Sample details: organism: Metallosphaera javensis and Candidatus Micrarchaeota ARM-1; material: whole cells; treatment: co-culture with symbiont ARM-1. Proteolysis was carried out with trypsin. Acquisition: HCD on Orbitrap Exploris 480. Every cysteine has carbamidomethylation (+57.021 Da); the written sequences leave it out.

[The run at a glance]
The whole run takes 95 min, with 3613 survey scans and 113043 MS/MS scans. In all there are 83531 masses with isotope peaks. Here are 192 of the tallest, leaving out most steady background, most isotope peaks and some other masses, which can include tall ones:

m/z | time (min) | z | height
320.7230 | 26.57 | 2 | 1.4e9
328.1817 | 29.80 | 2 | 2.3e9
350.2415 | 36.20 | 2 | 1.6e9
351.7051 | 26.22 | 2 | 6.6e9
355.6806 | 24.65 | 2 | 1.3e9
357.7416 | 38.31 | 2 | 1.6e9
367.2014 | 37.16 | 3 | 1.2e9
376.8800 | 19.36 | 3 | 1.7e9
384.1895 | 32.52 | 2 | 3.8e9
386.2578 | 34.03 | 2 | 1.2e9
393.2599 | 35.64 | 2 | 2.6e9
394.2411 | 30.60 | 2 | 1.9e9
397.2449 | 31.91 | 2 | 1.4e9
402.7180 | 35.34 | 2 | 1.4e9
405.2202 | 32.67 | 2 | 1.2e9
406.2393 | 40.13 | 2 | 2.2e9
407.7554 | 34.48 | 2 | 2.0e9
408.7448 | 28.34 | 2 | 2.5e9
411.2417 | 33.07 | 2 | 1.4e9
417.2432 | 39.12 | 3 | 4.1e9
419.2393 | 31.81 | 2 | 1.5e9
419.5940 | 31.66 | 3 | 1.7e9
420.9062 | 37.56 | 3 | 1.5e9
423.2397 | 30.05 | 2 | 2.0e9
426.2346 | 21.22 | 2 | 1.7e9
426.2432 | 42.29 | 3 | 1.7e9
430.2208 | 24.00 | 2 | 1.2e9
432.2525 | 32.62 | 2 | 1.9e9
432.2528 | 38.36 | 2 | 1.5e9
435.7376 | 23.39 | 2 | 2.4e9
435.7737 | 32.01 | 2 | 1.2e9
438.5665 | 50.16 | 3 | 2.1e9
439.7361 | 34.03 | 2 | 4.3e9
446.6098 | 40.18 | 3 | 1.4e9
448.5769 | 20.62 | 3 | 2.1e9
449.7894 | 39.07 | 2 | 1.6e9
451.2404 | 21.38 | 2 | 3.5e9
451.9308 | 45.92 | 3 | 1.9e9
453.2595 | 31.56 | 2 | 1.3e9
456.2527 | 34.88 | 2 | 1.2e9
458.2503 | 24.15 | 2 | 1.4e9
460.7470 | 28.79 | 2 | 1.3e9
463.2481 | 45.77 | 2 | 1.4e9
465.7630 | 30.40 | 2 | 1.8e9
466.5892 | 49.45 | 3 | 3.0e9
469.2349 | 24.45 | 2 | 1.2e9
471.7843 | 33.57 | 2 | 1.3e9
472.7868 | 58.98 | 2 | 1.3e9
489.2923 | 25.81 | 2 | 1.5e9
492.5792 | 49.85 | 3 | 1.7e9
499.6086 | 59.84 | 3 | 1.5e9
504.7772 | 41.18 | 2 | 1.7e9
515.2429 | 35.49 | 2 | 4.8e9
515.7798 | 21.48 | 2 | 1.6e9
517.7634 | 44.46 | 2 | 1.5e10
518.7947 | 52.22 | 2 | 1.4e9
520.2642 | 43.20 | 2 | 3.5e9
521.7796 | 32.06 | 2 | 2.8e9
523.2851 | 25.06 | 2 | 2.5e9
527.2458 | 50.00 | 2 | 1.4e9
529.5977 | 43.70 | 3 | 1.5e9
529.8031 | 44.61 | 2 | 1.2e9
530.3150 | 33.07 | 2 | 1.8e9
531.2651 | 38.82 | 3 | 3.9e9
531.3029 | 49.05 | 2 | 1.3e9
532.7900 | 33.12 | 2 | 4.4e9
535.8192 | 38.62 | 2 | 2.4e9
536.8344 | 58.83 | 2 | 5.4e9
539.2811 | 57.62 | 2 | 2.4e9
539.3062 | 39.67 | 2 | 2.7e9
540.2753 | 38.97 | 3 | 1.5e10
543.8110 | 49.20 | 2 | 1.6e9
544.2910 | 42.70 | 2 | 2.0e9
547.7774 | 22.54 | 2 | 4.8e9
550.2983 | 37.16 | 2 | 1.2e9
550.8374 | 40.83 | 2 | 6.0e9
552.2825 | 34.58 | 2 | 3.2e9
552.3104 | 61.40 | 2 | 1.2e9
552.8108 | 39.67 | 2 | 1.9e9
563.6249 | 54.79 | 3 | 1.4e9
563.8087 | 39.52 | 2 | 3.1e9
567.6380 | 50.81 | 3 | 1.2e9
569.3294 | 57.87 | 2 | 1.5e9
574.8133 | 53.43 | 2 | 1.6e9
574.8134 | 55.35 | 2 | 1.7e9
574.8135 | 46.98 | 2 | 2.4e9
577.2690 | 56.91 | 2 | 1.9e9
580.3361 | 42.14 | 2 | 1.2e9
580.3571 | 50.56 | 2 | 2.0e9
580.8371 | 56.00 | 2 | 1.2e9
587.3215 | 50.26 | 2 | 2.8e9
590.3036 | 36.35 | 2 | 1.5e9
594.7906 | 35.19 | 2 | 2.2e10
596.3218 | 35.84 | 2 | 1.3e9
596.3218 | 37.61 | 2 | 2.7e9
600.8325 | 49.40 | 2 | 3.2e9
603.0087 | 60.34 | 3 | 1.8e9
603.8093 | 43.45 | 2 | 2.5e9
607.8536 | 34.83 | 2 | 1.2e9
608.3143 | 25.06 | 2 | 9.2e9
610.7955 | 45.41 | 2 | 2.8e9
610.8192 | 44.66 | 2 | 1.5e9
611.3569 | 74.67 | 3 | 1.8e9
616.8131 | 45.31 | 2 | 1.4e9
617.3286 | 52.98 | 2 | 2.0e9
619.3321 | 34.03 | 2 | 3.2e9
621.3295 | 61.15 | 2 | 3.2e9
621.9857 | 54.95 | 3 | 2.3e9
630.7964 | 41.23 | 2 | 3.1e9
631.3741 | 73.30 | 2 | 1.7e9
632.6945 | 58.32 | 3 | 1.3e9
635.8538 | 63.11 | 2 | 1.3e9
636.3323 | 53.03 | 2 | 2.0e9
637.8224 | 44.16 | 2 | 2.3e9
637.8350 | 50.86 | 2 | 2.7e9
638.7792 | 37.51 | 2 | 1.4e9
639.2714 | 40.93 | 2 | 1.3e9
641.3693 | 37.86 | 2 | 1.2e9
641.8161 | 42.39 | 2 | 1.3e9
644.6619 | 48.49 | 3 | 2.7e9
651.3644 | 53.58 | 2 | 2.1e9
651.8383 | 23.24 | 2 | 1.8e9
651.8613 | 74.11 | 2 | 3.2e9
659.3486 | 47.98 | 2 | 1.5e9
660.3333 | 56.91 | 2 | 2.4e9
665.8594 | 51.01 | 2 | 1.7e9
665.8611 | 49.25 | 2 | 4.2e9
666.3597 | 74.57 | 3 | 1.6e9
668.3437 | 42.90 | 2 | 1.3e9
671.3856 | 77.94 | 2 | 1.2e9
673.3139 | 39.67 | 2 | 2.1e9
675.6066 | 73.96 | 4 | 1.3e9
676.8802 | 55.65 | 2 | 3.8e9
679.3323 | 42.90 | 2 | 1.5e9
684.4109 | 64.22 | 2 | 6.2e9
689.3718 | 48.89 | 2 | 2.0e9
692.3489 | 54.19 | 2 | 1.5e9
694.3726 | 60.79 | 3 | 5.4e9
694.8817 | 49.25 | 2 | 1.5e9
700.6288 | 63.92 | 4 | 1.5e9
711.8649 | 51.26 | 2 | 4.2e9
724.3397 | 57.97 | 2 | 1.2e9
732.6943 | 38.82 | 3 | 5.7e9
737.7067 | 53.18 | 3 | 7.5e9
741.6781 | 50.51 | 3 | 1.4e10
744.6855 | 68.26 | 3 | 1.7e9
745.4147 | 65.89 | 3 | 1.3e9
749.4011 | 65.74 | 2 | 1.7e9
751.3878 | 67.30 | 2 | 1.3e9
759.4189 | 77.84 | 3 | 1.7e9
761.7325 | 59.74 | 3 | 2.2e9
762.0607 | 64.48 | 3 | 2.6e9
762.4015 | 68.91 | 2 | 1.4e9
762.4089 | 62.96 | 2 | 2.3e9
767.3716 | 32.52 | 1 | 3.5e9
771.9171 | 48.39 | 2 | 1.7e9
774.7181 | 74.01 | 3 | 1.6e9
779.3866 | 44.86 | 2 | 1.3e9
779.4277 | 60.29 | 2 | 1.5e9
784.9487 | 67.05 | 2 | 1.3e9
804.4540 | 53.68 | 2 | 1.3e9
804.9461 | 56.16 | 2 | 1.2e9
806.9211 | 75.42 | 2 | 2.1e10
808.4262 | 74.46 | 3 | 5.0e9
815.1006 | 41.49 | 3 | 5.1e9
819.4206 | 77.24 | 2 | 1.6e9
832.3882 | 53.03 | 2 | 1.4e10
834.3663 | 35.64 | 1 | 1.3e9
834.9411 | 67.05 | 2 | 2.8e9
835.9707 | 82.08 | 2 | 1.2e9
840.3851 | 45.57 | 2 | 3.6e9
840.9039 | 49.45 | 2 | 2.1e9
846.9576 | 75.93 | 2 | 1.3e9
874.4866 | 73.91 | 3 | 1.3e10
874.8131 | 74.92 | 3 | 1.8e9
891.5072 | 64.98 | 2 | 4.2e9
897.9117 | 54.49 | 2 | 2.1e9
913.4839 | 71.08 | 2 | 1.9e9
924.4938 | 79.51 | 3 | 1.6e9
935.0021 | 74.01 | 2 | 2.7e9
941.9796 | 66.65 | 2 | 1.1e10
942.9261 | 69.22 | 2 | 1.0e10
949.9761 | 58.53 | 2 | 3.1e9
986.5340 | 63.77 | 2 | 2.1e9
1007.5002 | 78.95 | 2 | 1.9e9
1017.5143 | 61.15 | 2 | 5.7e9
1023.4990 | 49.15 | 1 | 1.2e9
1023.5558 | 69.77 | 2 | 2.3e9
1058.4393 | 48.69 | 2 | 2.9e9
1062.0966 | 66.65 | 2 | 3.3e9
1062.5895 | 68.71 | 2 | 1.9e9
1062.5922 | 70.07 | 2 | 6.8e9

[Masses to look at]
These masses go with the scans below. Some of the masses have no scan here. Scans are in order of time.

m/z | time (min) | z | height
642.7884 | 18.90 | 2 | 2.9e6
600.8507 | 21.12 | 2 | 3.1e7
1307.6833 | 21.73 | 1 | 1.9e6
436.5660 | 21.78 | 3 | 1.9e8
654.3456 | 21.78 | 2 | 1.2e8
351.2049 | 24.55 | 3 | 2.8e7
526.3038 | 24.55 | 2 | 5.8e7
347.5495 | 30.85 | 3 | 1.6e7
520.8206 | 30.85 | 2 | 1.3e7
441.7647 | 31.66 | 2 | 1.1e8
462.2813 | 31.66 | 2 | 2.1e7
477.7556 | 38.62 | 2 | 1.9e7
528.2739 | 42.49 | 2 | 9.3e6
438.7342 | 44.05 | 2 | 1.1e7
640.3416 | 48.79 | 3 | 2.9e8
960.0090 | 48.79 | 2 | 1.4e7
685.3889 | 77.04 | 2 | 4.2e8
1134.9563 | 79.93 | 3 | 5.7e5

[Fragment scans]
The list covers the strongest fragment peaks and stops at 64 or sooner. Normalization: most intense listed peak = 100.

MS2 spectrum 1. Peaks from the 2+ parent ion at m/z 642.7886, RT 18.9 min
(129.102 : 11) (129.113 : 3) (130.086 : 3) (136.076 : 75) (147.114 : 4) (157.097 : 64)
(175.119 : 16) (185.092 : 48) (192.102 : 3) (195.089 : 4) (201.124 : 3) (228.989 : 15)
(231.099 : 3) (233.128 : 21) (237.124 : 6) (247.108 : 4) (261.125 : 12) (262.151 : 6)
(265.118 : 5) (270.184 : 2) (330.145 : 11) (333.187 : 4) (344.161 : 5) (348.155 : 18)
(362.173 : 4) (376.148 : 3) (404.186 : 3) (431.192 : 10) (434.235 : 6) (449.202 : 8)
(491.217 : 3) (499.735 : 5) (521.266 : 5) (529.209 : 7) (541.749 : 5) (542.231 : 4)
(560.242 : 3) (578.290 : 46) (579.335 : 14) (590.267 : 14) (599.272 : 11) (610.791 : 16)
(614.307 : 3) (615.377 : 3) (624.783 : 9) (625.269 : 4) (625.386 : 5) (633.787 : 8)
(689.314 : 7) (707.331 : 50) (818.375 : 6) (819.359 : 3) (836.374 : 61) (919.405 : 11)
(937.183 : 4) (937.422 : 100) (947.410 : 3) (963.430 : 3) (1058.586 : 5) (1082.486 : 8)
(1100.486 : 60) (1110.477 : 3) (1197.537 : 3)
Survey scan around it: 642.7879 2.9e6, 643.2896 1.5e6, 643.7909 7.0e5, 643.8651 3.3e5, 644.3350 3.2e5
Proposed peptide: SPYTEEGSTASR
Estimated confidence: firm
Fragment ions: {"129.113": "R immonium", "136.076": "Y immonium", "157.097": "a2", "175.119": "y1", "185.092": "b2", "231.099": "int. TE", "233.128": "int. PY-CO", "237.124": "int. YT-CO", "247.108": "int. YT-H2O", "261.125": "int. PY", "262.151": "y2", "265.118": "int. YT", "330.145": "b3-H2O", "333.187": "y3", "344.161": "int. PYT-H2O", "348.155": "b3", "362.173": "int. PYT", "431.192": "b4-H2O", "434.235": "y4", "449.202": "b4", "491.217": "int. PYTE", "521.266": "y5", "542.231": "y10-NH3++", "578.290": "y6", "590.267": "y11-H2O++", "599.272": "y11++", "633.787": "prec-H2O++", "689.314": "y7-H2O", "707.331": "y7", "836.374": "y8", "919.405": "y9-H2O", "937.422": "y9", "1100.486": "y10", "1197.537": "y11"}

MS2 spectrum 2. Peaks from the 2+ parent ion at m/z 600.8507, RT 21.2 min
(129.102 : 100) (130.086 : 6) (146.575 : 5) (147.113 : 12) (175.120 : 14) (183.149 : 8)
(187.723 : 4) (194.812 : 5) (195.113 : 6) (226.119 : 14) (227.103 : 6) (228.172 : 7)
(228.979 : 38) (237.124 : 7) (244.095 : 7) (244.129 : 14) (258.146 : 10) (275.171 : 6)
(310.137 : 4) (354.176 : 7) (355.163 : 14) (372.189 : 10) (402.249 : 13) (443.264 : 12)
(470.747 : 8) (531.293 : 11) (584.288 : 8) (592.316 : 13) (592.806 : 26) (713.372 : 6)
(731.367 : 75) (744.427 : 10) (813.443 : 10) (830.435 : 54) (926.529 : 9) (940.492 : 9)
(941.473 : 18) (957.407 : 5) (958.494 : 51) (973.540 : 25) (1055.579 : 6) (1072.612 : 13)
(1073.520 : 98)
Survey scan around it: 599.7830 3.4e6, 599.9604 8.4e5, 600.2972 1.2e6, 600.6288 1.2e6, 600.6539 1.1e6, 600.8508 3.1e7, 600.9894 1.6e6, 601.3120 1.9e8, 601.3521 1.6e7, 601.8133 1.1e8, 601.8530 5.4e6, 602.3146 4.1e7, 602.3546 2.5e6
Proposed peptide: none found

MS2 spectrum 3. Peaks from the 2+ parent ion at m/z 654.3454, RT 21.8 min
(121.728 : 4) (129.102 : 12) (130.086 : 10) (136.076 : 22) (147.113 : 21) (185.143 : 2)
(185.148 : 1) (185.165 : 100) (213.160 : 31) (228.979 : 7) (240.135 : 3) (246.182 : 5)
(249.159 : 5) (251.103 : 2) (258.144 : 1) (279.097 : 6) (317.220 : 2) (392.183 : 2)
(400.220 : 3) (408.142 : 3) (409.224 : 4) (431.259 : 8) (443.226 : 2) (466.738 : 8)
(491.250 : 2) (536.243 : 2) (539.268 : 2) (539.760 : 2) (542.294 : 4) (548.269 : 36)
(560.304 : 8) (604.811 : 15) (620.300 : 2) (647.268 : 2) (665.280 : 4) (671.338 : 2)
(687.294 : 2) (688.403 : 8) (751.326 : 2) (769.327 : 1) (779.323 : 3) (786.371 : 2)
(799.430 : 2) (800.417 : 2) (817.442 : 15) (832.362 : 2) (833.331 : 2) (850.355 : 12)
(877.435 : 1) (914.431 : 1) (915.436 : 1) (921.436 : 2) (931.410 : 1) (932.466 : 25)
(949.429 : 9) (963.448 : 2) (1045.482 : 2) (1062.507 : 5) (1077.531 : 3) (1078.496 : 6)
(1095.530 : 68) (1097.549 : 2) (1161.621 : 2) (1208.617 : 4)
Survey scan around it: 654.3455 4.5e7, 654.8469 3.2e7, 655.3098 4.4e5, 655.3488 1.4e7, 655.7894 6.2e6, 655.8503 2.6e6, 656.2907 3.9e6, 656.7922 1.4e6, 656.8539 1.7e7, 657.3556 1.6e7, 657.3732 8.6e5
Proposed peptide: VIYDEKENAVK
Estimated confidence: firm
Fragment ions: {"129.102": "y1-H2O", "130.086": "y1-NH3", "136.076": "Y immonium", "147.113": "y1", "185.165": "a2", "213.160": "b2", "240.135": "int. EK-H2O", "246.182": "y2", "251.103": "int. YD-CO", "258.144": "int. EK", "279.097": "int. YD", "317.220": "y3", "392.183": "int. IYD", "400.220": "y7-H2O++", "408.142": "int. YDE", "409.224": "y7++", "431.259": "y4", "443.226": "int. KENA", "466.738": "y8++", "491.250": "b4", "539.268": "y9-H2O++", "539.760": "y9-NH3++", "542.294": "y5-H2O", "548.269": "y9++", "560.304": "y5", "604.811": "y10++", "688.403": "y6", "799.430": "y7-H2O", "800.417": "y7-NH3", "817.442": "y7", "877.435": "b7", "915.436": "y8-NH3", "932.466": "y8", "1045.482": "b9-NH3", "1062.507": "b9", "1077.531": "y9-H2O", "1078.496": "y9-NH3", "1095.530": "y9", "1208.617": "y10"}

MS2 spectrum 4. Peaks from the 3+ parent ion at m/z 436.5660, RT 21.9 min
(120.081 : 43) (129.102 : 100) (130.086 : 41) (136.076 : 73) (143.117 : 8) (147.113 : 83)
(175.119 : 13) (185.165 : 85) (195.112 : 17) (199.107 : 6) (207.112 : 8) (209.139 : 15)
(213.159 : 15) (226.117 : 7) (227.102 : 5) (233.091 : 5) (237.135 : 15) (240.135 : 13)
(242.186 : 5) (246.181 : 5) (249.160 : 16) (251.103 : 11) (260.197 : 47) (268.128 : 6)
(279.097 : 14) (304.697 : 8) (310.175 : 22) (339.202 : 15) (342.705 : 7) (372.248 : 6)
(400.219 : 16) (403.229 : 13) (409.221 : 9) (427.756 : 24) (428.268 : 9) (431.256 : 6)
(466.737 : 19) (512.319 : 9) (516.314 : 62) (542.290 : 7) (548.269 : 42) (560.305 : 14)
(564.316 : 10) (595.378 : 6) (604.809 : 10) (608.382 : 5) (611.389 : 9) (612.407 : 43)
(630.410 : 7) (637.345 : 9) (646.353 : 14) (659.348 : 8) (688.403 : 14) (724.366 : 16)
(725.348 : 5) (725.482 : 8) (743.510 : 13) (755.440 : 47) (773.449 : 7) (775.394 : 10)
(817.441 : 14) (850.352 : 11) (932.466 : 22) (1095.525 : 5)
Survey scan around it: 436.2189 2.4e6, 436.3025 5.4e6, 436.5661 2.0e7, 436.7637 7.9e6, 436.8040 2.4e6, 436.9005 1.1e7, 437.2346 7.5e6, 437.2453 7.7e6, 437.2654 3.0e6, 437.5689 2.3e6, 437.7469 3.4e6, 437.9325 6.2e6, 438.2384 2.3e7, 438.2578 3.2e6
Same neutral mass as scan 3, in a different charge state and at about the same time. Shared peaks include that scan's y6, y7, y7++, y8, y8++, y9, y9++ and y10++.
Proposed peptide: VIYDEKENAVK
Estimated confidence: firm
Fragment ions: {"129.102": "y1-H2O", "130.086": "y1-NH3", "136.076": "Y immonium", "147.113": "y1", "185.165": "a2", "213.159": "b2", "246.181": "y2", "400.219": "y7-H2O++", "409.221": "y7++", "431.256": "y4", "466.737": "y8++", "542.290": "y5-H2O", "548.269": "y9++", "560.305": "y5", "604.809": "y10++", "688.403": "y6", "817.441": "y7", "932.466": "y8", "1095.525": "y9"}

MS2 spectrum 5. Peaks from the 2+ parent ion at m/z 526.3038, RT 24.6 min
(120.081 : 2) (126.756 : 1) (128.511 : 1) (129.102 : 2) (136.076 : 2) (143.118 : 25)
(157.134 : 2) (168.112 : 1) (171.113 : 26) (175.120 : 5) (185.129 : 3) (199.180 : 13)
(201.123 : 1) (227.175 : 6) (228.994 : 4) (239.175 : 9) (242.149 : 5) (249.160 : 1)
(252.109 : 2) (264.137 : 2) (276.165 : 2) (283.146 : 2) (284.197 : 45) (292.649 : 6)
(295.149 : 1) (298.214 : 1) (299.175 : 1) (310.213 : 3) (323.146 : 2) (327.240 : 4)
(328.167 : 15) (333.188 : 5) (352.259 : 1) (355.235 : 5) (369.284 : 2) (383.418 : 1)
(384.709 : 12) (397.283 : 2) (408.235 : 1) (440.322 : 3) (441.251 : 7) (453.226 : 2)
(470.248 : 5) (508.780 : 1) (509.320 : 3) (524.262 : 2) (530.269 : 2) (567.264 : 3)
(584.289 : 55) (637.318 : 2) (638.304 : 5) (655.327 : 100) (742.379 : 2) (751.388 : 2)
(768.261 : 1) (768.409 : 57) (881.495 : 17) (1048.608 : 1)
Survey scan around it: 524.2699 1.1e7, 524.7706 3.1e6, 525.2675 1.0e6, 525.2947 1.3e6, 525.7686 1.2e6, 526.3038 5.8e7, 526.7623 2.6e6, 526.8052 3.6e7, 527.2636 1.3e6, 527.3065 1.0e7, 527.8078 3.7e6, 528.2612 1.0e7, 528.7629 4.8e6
Proposed peptide: GLILAGGHGTR
Estimated confidence: firm
Fragment ions: {"143.118": "a2", "157.134": "int. LA-CO", "171.113": "b2", "175.120": "y1", "185.129": "int. LA", "199.180": "int. LI-CO", "227.175": "int. LI", "242.149": "int. LAG", "252.109": "int. GGH", "264.137": "y5++", "276.165": "y2", "284.197": "b3", "292.649": "y6++", "298.214": "int. ILA", "323.146": "int. AGGH", "328.167": "y7++", "333.188": "y3", "355.235": "int. ILAG", "369.284": "a4", "384.709": "y8++", "397.283": "b4", "441.251": "y9++", "470.248": "y4", "567.264": "y6-NH3", "584.289": "y6", "637.318": "y7-H2O", "638.304": "y7-NH3", "655.327": "y7", "751.388": "y8-NH3", "768.409": "y8", "881.495": "y9"}

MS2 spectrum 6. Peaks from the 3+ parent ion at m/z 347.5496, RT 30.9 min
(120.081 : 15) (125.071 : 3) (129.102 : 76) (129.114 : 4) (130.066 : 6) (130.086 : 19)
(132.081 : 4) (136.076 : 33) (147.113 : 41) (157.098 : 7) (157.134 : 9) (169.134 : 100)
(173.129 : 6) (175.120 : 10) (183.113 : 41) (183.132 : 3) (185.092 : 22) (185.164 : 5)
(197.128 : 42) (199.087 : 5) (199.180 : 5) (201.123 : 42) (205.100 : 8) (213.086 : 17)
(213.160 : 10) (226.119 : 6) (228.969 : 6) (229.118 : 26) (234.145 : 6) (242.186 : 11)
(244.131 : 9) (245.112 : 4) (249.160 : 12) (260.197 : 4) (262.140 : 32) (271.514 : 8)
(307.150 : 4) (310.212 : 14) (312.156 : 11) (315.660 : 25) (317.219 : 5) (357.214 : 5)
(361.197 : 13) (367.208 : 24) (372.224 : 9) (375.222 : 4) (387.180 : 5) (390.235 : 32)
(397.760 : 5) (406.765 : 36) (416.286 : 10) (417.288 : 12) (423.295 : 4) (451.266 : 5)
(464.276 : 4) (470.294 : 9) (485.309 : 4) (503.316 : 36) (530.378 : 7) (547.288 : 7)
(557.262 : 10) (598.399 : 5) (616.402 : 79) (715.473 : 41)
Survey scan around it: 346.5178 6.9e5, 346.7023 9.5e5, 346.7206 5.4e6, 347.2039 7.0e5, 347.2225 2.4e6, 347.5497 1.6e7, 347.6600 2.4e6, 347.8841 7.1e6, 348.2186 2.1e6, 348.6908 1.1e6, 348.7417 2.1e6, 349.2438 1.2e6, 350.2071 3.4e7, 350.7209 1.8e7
Proposed peptide: LDPVLLKDK
Estimated confidence: firm
Fragment ions: {"129.102": "y1-H2O", "130.086": "y1-NH3", "147.113": "y1", "201.123": "a2", "229.118": "b2", "244.131": "y2-H2O", "245.112": "y2-NH3", "262.140": "y2", "271.514": "y7+++", "310.212": "int. PVL", "312.156": "int. DPV", "357.214": "int. LKD", "372.224": "y3-H2O", "390.235": "y3", "397.760": "y7-H2O++", "406.765": "y7++", "423.295": "int. PVLL", "464.276": "y8++", "470.294": "int. LLKD", "485.309": "y4-H2O", "503.316": "y4", "616.402": "y5", "715.473": "y6"}

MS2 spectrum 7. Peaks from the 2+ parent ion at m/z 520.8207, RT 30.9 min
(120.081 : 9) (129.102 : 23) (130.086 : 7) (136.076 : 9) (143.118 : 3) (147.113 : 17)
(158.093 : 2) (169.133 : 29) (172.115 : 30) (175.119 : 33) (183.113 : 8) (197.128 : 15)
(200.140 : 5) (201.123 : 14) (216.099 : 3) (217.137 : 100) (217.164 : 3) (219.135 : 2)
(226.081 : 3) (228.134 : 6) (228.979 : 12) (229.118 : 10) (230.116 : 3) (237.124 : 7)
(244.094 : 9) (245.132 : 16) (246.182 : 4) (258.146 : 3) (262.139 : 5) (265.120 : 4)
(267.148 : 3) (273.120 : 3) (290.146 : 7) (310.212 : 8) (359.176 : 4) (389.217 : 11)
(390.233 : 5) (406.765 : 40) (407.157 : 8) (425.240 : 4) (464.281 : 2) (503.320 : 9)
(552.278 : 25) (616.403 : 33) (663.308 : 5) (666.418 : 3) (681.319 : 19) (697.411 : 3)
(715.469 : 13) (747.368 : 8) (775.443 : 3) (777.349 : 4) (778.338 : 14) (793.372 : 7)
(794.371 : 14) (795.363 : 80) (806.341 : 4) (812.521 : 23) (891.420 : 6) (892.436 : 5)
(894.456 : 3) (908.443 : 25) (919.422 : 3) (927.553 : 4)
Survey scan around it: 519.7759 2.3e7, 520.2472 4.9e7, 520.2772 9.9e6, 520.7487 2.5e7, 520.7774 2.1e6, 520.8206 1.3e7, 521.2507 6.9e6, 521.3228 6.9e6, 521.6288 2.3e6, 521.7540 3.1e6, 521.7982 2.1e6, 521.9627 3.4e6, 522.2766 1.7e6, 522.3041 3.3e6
The same neutral mass as scan 6, in a different charge state and at about the same time. Recurring here: scan 6's y1, y2, y3, y4, y5, y6, y7++ and y8++.
Proposed peptide: LDPVLLKDK
Estimated confidence: firm
Fragment ions: {"129.102": "y1-H2O", "130.086": "y1-NH3", "147.113": "y1", "201.123": "a2", "229.118": "b2", "262.139": "y2", "310.212": "int. PVL", "390.233": "y3", "406.765": "y7++", "425.240": "b4", "464.281": "y8++", "503.320": "y4", "616.403": "y5", "666.418": "int. PVLLKD", "715.469": "y6", "812.521": "y7", "927.553": "y8"}

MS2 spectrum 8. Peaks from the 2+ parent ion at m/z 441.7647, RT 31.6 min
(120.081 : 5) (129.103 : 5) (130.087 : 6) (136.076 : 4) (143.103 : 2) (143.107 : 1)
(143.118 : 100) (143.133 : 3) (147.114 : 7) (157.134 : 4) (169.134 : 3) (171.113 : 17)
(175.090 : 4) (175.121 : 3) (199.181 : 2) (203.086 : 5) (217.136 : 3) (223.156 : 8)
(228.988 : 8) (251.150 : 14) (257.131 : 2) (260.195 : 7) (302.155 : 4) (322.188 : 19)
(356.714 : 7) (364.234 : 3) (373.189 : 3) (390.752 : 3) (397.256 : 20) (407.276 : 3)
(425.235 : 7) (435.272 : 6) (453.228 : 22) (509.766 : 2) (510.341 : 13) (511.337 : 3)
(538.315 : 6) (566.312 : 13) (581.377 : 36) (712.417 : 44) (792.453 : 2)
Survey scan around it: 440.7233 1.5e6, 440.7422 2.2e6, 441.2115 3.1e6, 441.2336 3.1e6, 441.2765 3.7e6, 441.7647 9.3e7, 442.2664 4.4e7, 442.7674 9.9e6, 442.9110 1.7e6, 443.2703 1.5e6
Proposed peptide: GLMAIHIK
Estimated confidence: fair
Lower-ranked matches: GIMALHIK - speculative
Fragment ions under the best match: {"129.103": "y1-H2O", "130.087": "y1-NH3", "143.118": "a2", "147.114": "y1", "171.113": "b2", "175.090": "int. MA-CO", "203.086": "int. MA", "223.156": "int. IH-CO", "251.150": "int. IH", "260.195": "y2", "302.155": "b3", "322.188": "int. AIH", "356.714": "y6++", "364.234": "int. IHI", "373.189": "b4", "397.256": "y3", "435.272": "int. AIHI", "453.228": "int. MAIH", "510.341": "y4", "581.377": "y5", "712.417": "y6"}

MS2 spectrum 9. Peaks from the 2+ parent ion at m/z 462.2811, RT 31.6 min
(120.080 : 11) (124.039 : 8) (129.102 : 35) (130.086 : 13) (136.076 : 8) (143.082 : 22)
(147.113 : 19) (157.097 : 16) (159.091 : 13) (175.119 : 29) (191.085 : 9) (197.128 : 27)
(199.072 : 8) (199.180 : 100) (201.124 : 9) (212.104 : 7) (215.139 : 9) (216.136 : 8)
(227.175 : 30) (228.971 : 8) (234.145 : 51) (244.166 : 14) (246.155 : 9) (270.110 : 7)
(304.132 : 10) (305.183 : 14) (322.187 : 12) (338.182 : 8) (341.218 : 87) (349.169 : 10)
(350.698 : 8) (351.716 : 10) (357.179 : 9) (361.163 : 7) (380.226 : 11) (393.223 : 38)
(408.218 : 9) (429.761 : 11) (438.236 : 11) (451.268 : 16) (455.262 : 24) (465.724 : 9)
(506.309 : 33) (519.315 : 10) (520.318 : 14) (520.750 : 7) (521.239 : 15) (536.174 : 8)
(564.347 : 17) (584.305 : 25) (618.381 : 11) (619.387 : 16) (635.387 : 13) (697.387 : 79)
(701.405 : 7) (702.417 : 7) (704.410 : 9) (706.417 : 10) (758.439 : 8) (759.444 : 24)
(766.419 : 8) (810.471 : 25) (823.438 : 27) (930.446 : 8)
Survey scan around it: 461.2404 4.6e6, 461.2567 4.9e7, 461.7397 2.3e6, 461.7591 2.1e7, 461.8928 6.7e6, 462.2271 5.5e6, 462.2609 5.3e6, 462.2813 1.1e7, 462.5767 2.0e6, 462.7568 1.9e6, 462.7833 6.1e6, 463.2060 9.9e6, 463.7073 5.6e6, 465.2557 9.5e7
Proposed peptide: LLIENPPK
Estimated confidence: firm
Fragment ions: {"129.102": "y1-H2O", "130.086": "y1-NH3", "147.113": "y1", "199.180": "a2", "227.175": "b2", "244.166": "y2", "341.218": "y3", "357.179": "int. IEN", "438.236": "y4-NH3", "455.262": "y4", "584.305": "y5", "697.387": "y6", "759.444": "b7-H2O", "810.471": "y7"}

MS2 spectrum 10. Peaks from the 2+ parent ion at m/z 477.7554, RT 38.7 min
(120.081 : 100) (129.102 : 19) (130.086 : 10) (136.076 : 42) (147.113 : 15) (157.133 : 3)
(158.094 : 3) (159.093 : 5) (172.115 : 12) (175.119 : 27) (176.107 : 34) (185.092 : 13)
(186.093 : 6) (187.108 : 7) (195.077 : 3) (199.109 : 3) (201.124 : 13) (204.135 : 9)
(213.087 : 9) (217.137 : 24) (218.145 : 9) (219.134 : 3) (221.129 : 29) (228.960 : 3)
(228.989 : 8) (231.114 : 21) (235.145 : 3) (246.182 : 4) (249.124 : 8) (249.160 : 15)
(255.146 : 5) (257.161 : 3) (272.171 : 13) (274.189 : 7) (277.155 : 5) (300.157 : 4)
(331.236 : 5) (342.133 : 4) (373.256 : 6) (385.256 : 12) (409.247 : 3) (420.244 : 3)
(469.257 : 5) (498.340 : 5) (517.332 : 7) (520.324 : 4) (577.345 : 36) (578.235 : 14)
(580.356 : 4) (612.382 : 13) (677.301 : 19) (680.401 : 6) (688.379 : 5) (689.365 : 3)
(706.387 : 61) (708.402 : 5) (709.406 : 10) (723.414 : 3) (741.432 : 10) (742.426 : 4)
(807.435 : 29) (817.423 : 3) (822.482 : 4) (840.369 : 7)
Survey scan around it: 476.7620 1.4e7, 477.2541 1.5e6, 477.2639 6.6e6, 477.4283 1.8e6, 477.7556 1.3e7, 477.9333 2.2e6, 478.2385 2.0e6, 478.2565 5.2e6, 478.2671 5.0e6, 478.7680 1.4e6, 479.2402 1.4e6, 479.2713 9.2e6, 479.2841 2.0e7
Proposed peptide: FTEGFVVR
Estimated confidence: firm
Fragment ions: {"120.081": "F immonium", "158.094": "y1-NH3", "175.119": "y1", "221.129": "a2", "231.114": "b2-H2O", "249.124": "b2", "257.161": "y2-NH3", "274.189": "y2", "373.256": "y3", "520.324": "y4", "577.345": "y5", "688.379": "y6-H2O", "689.365": "y6-NH3", "706.387": "y6", "807.435": "y7"}

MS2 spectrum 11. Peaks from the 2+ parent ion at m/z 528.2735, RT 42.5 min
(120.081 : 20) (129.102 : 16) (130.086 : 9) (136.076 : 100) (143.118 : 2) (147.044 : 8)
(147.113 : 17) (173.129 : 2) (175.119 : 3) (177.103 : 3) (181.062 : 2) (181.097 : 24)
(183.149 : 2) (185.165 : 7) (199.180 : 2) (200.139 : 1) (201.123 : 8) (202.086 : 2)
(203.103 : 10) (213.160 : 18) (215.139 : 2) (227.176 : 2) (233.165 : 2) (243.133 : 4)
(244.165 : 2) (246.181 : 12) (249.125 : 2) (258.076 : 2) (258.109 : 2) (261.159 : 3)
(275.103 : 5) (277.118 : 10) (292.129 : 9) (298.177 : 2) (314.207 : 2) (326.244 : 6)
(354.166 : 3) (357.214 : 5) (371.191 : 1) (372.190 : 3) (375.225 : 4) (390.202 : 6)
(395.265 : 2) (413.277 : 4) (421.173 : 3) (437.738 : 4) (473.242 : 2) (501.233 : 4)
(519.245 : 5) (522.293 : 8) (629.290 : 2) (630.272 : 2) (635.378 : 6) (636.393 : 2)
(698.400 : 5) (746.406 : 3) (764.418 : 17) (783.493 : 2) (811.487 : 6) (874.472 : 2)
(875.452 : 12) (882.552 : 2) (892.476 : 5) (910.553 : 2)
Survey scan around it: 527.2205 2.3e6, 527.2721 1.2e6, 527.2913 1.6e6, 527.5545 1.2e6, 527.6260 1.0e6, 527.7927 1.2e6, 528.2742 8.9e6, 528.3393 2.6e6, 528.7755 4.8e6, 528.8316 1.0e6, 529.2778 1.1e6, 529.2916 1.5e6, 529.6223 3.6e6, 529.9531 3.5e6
Proposed peptide: YQELFEVK
Estimated confidence: firm
Fragment ions: {"120.081": "F immonium", "129.102": "y1-H2O", "130.086": "y1-NH3", "136.076": "Y immonium", "147.113": "y1", "215.139": "int. EL-CO", "233.165": "int. LF-CO", "243.133": "int. EL", "246.181": "y2", "249.125": "int. FE-CO", "258.109": "int. QE", "261.159": "int. LF", "275.103": "b2-NH3", "277.118": "int. FE", "292.129": "b2", "357.214": "y3-H2O", "371.191": "int. QEL", "372.190": "int. ELF-H2O", "375.225": "y3", "390.202": "int. ELF", "421.173": "b3", "437.738": "y7-H2O++", "519.245": "int. ELFE", "522.293": "y4", "635.378": "y5", "746.406": "y6-H2O", "764.418": "y6", "874.472": "y7-H2O", "875.452": "y7-NH3", "892.476": "y7"}

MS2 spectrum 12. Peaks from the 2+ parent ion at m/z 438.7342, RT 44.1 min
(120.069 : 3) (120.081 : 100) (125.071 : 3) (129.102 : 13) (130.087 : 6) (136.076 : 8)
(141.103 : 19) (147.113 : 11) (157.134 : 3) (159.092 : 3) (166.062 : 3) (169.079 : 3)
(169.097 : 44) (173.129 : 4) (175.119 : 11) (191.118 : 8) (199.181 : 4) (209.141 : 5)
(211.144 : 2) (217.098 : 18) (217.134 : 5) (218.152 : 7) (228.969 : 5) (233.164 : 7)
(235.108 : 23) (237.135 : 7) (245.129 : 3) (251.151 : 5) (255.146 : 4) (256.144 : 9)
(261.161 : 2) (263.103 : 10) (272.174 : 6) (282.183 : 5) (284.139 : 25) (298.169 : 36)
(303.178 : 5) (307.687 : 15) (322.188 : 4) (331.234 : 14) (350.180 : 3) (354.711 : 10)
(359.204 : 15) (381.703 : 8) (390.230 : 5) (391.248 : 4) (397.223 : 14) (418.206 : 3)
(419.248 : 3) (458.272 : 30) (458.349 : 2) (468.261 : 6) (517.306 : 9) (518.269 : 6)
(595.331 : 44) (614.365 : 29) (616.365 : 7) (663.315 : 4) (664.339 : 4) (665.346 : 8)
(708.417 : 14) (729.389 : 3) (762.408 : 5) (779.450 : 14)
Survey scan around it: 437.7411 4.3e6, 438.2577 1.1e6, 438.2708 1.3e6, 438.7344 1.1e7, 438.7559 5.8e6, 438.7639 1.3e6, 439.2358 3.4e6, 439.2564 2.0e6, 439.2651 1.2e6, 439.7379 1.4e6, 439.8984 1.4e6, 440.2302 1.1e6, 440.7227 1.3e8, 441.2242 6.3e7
Proposed peptide: FDPWLAK
Estimated confidence: firm
Fragment ions: {"120.081": "F immonium", "129.102": "y1-H2O", "130.087": "y1-NH3", "147.113": "y1", "159.092": "W immonium", "218.152": "y2", "235.108": "a2", "263.103": "b2", "307.687": "y5++", "331.234": "y3", "397.223": "int. PWL", "468.261": "int. PWLA", "517.306": "y4", "614.365": "y5", "729.389": "y6"}

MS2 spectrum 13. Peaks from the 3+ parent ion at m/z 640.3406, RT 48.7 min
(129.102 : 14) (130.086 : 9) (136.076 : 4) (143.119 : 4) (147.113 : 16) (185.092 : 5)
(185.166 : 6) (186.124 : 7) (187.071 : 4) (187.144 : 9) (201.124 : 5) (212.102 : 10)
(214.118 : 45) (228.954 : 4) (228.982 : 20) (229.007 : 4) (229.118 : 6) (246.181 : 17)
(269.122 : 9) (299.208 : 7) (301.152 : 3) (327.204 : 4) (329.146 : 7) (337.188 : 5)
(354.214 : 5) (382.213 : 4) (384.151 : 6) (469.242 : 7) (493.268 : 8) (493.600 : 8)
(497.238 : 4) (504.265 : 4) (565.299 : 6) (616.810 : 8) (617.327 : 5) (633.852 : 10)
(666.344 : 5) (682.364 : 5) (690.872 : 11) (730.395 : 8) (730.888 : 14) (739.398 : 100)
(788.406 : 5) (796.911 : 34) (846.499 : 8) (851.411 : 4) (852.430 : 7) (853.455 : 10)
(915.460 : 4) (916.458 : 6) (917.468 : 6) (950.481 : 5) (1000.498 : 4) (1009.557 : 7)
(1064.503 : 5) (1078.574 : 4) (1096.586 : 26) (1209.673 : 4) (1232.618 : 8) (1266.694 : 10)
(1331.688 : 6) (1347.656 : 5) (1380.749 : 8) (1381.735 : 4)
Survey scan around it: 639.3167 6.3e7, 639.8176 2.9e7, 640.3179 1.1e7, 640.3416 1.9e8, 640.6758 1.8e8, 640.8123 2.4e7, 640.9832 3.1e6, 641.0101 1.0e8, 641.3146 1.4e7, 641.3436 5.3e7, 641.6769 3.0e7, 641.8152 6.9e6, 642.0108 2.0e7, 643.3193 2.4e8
Proposed peptide: GGVIDPNGLSYSK[Methyl]LEEVK
Estimated confidence: fair
Fragment ions: {"129.102": "y1-H2O", "130.086": "y1-NH3", "136.076": "Y immonium", "147.113": "y1", "186.124": "a3", "201.124": "int. LS", "212.102": "int. PN", "214.118": "b3", "229.118": "int. ID", "246.181": "y2", "269.122": "int. PNG", "299.208": "a4", "327.204": "b4", "384.151": "int. DPNG", "469.242": "int. PNGLS", "504.265": "y4", "633.852": "y11++", "682.364": "y12-NH3++", "690.872": "y12++", "730.395": "y13-H2O++", "730.888": "y13-NH3++", "739.398": "y13++", "788.406": "y14-NH3++", "796.911": "y14++", "846.499": "y7", "853.455": "y15++", "1009.557": "y8", "1078.574": "y9-H2O", "1096.586": "y9", "1209.673": "y10", "1266.694": "y11", "1380.749": "y12"}

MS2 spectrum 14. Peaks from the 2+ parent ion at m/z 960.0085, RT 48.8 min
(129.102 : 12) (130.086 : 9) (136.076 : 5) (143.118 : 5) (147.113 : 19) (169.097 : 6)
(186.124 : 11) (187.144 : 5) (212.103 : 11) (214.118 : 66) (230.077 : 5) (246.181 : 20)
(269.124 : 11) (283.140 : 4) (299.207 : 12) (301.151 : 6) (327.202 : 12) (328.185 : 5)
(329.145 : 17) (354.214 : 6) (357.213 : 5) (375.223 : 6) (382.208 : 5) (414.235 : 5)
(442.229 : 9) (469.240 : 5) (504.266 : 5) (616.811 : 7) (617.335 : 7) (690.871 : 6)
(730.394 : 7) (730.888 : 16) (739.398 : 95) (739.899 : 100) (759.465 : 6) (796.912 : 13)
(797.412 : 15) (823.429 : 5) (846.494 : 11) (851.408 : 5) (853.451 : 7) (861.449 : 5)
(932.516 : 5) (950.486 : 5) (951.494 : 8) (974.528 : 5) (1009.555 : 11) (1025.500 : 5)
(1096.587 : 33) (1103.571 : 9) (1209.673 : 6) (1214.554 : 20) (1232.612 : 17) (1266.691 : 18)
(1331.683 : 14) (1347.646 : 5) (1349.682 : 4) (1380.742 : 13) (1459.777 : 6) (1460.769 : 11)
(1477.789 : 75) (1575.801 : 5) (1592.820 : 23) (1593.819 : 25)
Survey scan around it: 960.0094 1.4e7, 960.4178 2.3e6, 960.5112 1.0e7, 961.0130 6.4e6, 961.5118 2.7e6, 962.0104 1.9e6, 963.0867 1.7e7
Proposed peptide: GGVIDPNGLSYSK[Methyl]LEEVK
Estimated confidence: good
Fragment ions: {"129.102": "y1-H2O", "130.086": "y1-NH3", "136.076": "Y immonium", "147.113": "y1", "186.124": "a3", "212.103": "int. PN", "214.118": "b3", "246.181": "y2", "269.124": "int. PNG", "299.207": "a4", "327.202": "b4", "328.185": "int. VID", "357.213": "y3-H2O", "375.223": "y3", "382.208": "int. PNGL", "414.235": "a5", "442.229": "b5", "469.240": "int. PNGLS", "504.266": "y4", "690.871": "y12++", "730.394": "y13-H2O++", "730.888": "y13-NH3++", "739.398": "y13++", "739.899": "y13++ isotope", "759.465": "y6", "796.912": "y14++", "797.412": "y14++ isotope", "823.429": "b9", "846.494": "y7", "853.451": "y15++", "951.494": "prec-NH3++", "1009.555": "y8", "1096.587": "y9", "1209.673": "y10", "1266.691": "y11", "1380.742": "y12", "1459.777": "y13-H2O", "1460.769": "y13-NH3", "1477.789": "y13", "1575.801": "y14-NH3", "1592.820": "y14", "1593.819": "y14 isotope"}

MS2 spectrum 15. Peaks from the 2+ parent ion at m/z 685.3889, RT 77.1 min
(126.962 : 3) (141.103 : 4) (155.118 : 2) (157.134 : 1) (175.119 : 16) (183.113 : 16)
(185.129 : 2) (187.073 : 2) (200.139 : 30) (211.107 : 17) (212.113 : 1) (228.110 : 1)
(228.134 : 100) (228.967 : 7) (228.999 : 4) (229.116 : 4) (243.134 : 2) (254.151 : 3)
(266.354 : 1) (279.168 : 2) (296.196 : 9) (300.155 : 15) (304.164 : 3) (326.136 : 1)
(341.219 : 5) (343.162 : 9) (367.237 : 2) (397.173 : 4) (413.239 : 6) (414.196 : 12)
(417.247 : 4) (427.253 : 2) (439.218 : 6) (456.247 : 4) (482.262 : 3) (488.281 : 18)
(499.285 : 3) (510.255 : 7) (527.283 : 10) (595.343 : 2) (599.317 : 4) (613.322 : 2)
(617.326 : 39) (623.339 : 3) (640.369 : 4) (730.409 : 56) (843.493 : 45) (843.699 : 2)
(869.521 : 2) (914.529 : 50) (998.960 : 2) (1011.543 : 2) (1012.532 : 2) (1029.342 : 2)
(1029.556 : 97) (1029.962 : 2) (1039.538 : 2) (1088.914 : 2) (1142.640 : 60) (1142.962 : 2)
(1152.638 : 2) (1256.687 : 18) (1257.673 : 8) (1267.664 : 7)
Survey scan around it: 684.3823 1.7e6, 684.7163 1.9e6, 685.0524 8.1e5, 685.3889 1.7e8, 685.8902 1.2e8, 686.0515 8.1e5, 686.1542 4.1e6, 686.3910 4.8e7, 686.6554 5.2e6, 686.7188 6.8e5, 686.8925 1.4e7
Proposed peptide: INIDALIEALER
Estimated confidence: firm
Fragment ions: {"157.134": "int. AL-CO", "175.119": "y1", "185.129": "int. AL", "187.073": "int. DA", "200.139": "a2", "211.107": "b2-NH3", "212.113": "b2-NH3 isotope", "228.134": "b2", "229.116": "int. ID", "243.134": "int. IE", "300.155": "int. IDA", "304.164": "y2", "341.219": "b3", "343.162": "int. NID", "413.239": "int. IDAL", "414.196": "int. NIDA", "417.247": "y3", "427.253": "int. ALIE", "439.218": "b4-NH3", "456.247": "b4", "488.281": "y4", "499.285": "a5", "510.255": "b5-NH3", "527.283": "b5", "599.317": "y5-H2O", "617.326": "y5", "623.339": "b6-NH3", "640.369": "b6", "730.409": "y6", "843.493": "y7", "914.529": "y8", "1011.543": "y9-H2O", "1012.532": "y9-NH3", "1029.556": "y9", "1142.640": "y10", "1256.687": "y11"}

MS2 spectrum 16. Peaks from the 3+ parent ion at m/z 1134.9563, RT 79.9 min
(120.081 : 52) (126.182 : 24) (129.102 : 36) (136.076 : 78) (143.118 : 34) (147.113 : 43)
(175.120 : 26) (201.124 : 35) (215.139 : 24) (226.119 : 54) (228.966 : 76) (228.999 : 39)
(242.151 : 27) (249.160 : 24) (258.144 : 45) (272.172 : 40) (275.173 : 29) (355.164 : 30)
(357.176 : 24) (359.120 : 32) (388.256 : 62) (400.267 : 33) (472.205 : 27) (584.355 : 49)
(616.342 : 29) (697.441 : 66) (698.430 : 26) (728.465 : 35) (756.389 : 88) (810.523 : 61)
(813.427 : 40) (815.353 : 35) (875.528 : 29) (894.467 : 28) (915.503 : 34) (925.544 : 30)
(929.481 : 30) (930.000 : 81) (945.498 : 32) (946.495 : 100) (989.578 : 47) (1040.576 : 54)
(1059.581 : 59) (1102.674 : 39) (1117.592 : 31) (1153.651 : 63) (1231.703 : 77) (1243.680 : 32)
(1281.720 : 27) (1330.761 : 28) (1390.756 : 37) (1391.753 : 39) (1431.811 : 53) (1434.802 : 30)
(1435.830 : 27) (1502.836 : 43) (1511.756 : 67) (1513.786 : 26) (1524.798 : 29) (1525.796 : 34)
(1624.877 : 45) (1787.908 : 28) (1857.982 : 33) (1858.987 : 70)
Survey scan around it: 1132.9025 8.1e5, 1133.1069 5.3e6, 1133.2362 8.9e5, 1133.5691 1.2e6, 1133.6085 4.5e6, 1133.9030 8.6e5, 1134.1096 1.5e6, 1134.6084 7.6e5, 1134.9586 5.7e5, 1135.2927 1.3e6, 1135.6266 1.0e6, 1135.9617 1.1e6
Proposed peptide: RVTQVIIDDIQDDIYIATVELNFGGLIIQK
Estimated confidence: firm
Fragment ions: {"120.081": "b2-NH3++", "129.102": "y1-H2O", "136.076": "Y immonium", "147.113": "y1", "201.124": "int. VT", "242.151": "int. IQ", "258.144": "y2-NH3", "275.173": "y2", "357.176": "int. DIQ", "359.120": "int. QDD", "388.256": "y3", "472.205": "int. DDIQ", "584.355": "b5", "697.441": "b6", "728.465": "y7", "756.389": "b13++", "810.523": "b7", "875.528": "y8", "894.467": "b15++", "925.544": "b8", "989.578": "y9", "1040.576": "b9", "1102.674": "y10", "1153.651": "b10", "1231.703": "y11", "1281.720": "b11", "1330.761": "y12", "1431.811": "y13", "1502.836": "y14", "1511.756": "b13", "1624.877": "b14", "1787.908": "b15"}

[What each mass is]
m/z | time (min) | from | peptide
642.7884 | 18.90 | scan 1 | SPYTEEGSTASR
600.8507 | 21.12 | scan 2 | unknown
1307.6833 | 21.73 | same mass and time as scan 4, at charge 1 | VIYDEKENAVK
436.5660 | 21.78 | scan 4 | VIYDEKENAVK
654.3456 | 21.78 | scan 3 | VIYDEKENAVK
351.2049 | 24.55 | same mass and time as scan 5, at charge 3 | GLILAGGHGTR
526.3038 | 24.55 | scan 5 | GLILAGGHGTR
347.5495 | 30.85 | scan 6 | LDPVLLKDK
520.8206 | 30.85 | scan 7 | LDPVLLKDK
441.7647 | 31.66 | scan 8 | GLMAIHIK (I or L uncertain)
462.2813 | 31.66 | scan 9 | LLIENPPK
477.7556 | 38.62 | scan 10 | FTEGFVVR
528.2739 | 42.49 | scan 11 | YQELFEVK
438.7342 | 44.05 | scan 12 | FDPWLAK
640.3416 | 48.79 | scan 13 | GGVIDPNGLSYSK[Methyl]LEEVK (uncertain)
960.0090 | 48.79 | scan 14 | GGVIDPNGLSYSK[Methyl]LEEVK
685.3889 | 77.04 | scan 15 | INIDALIEALER
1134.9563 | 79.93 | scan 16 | RVTQVIIDDIQDDIYIATVELNFGGLIIQK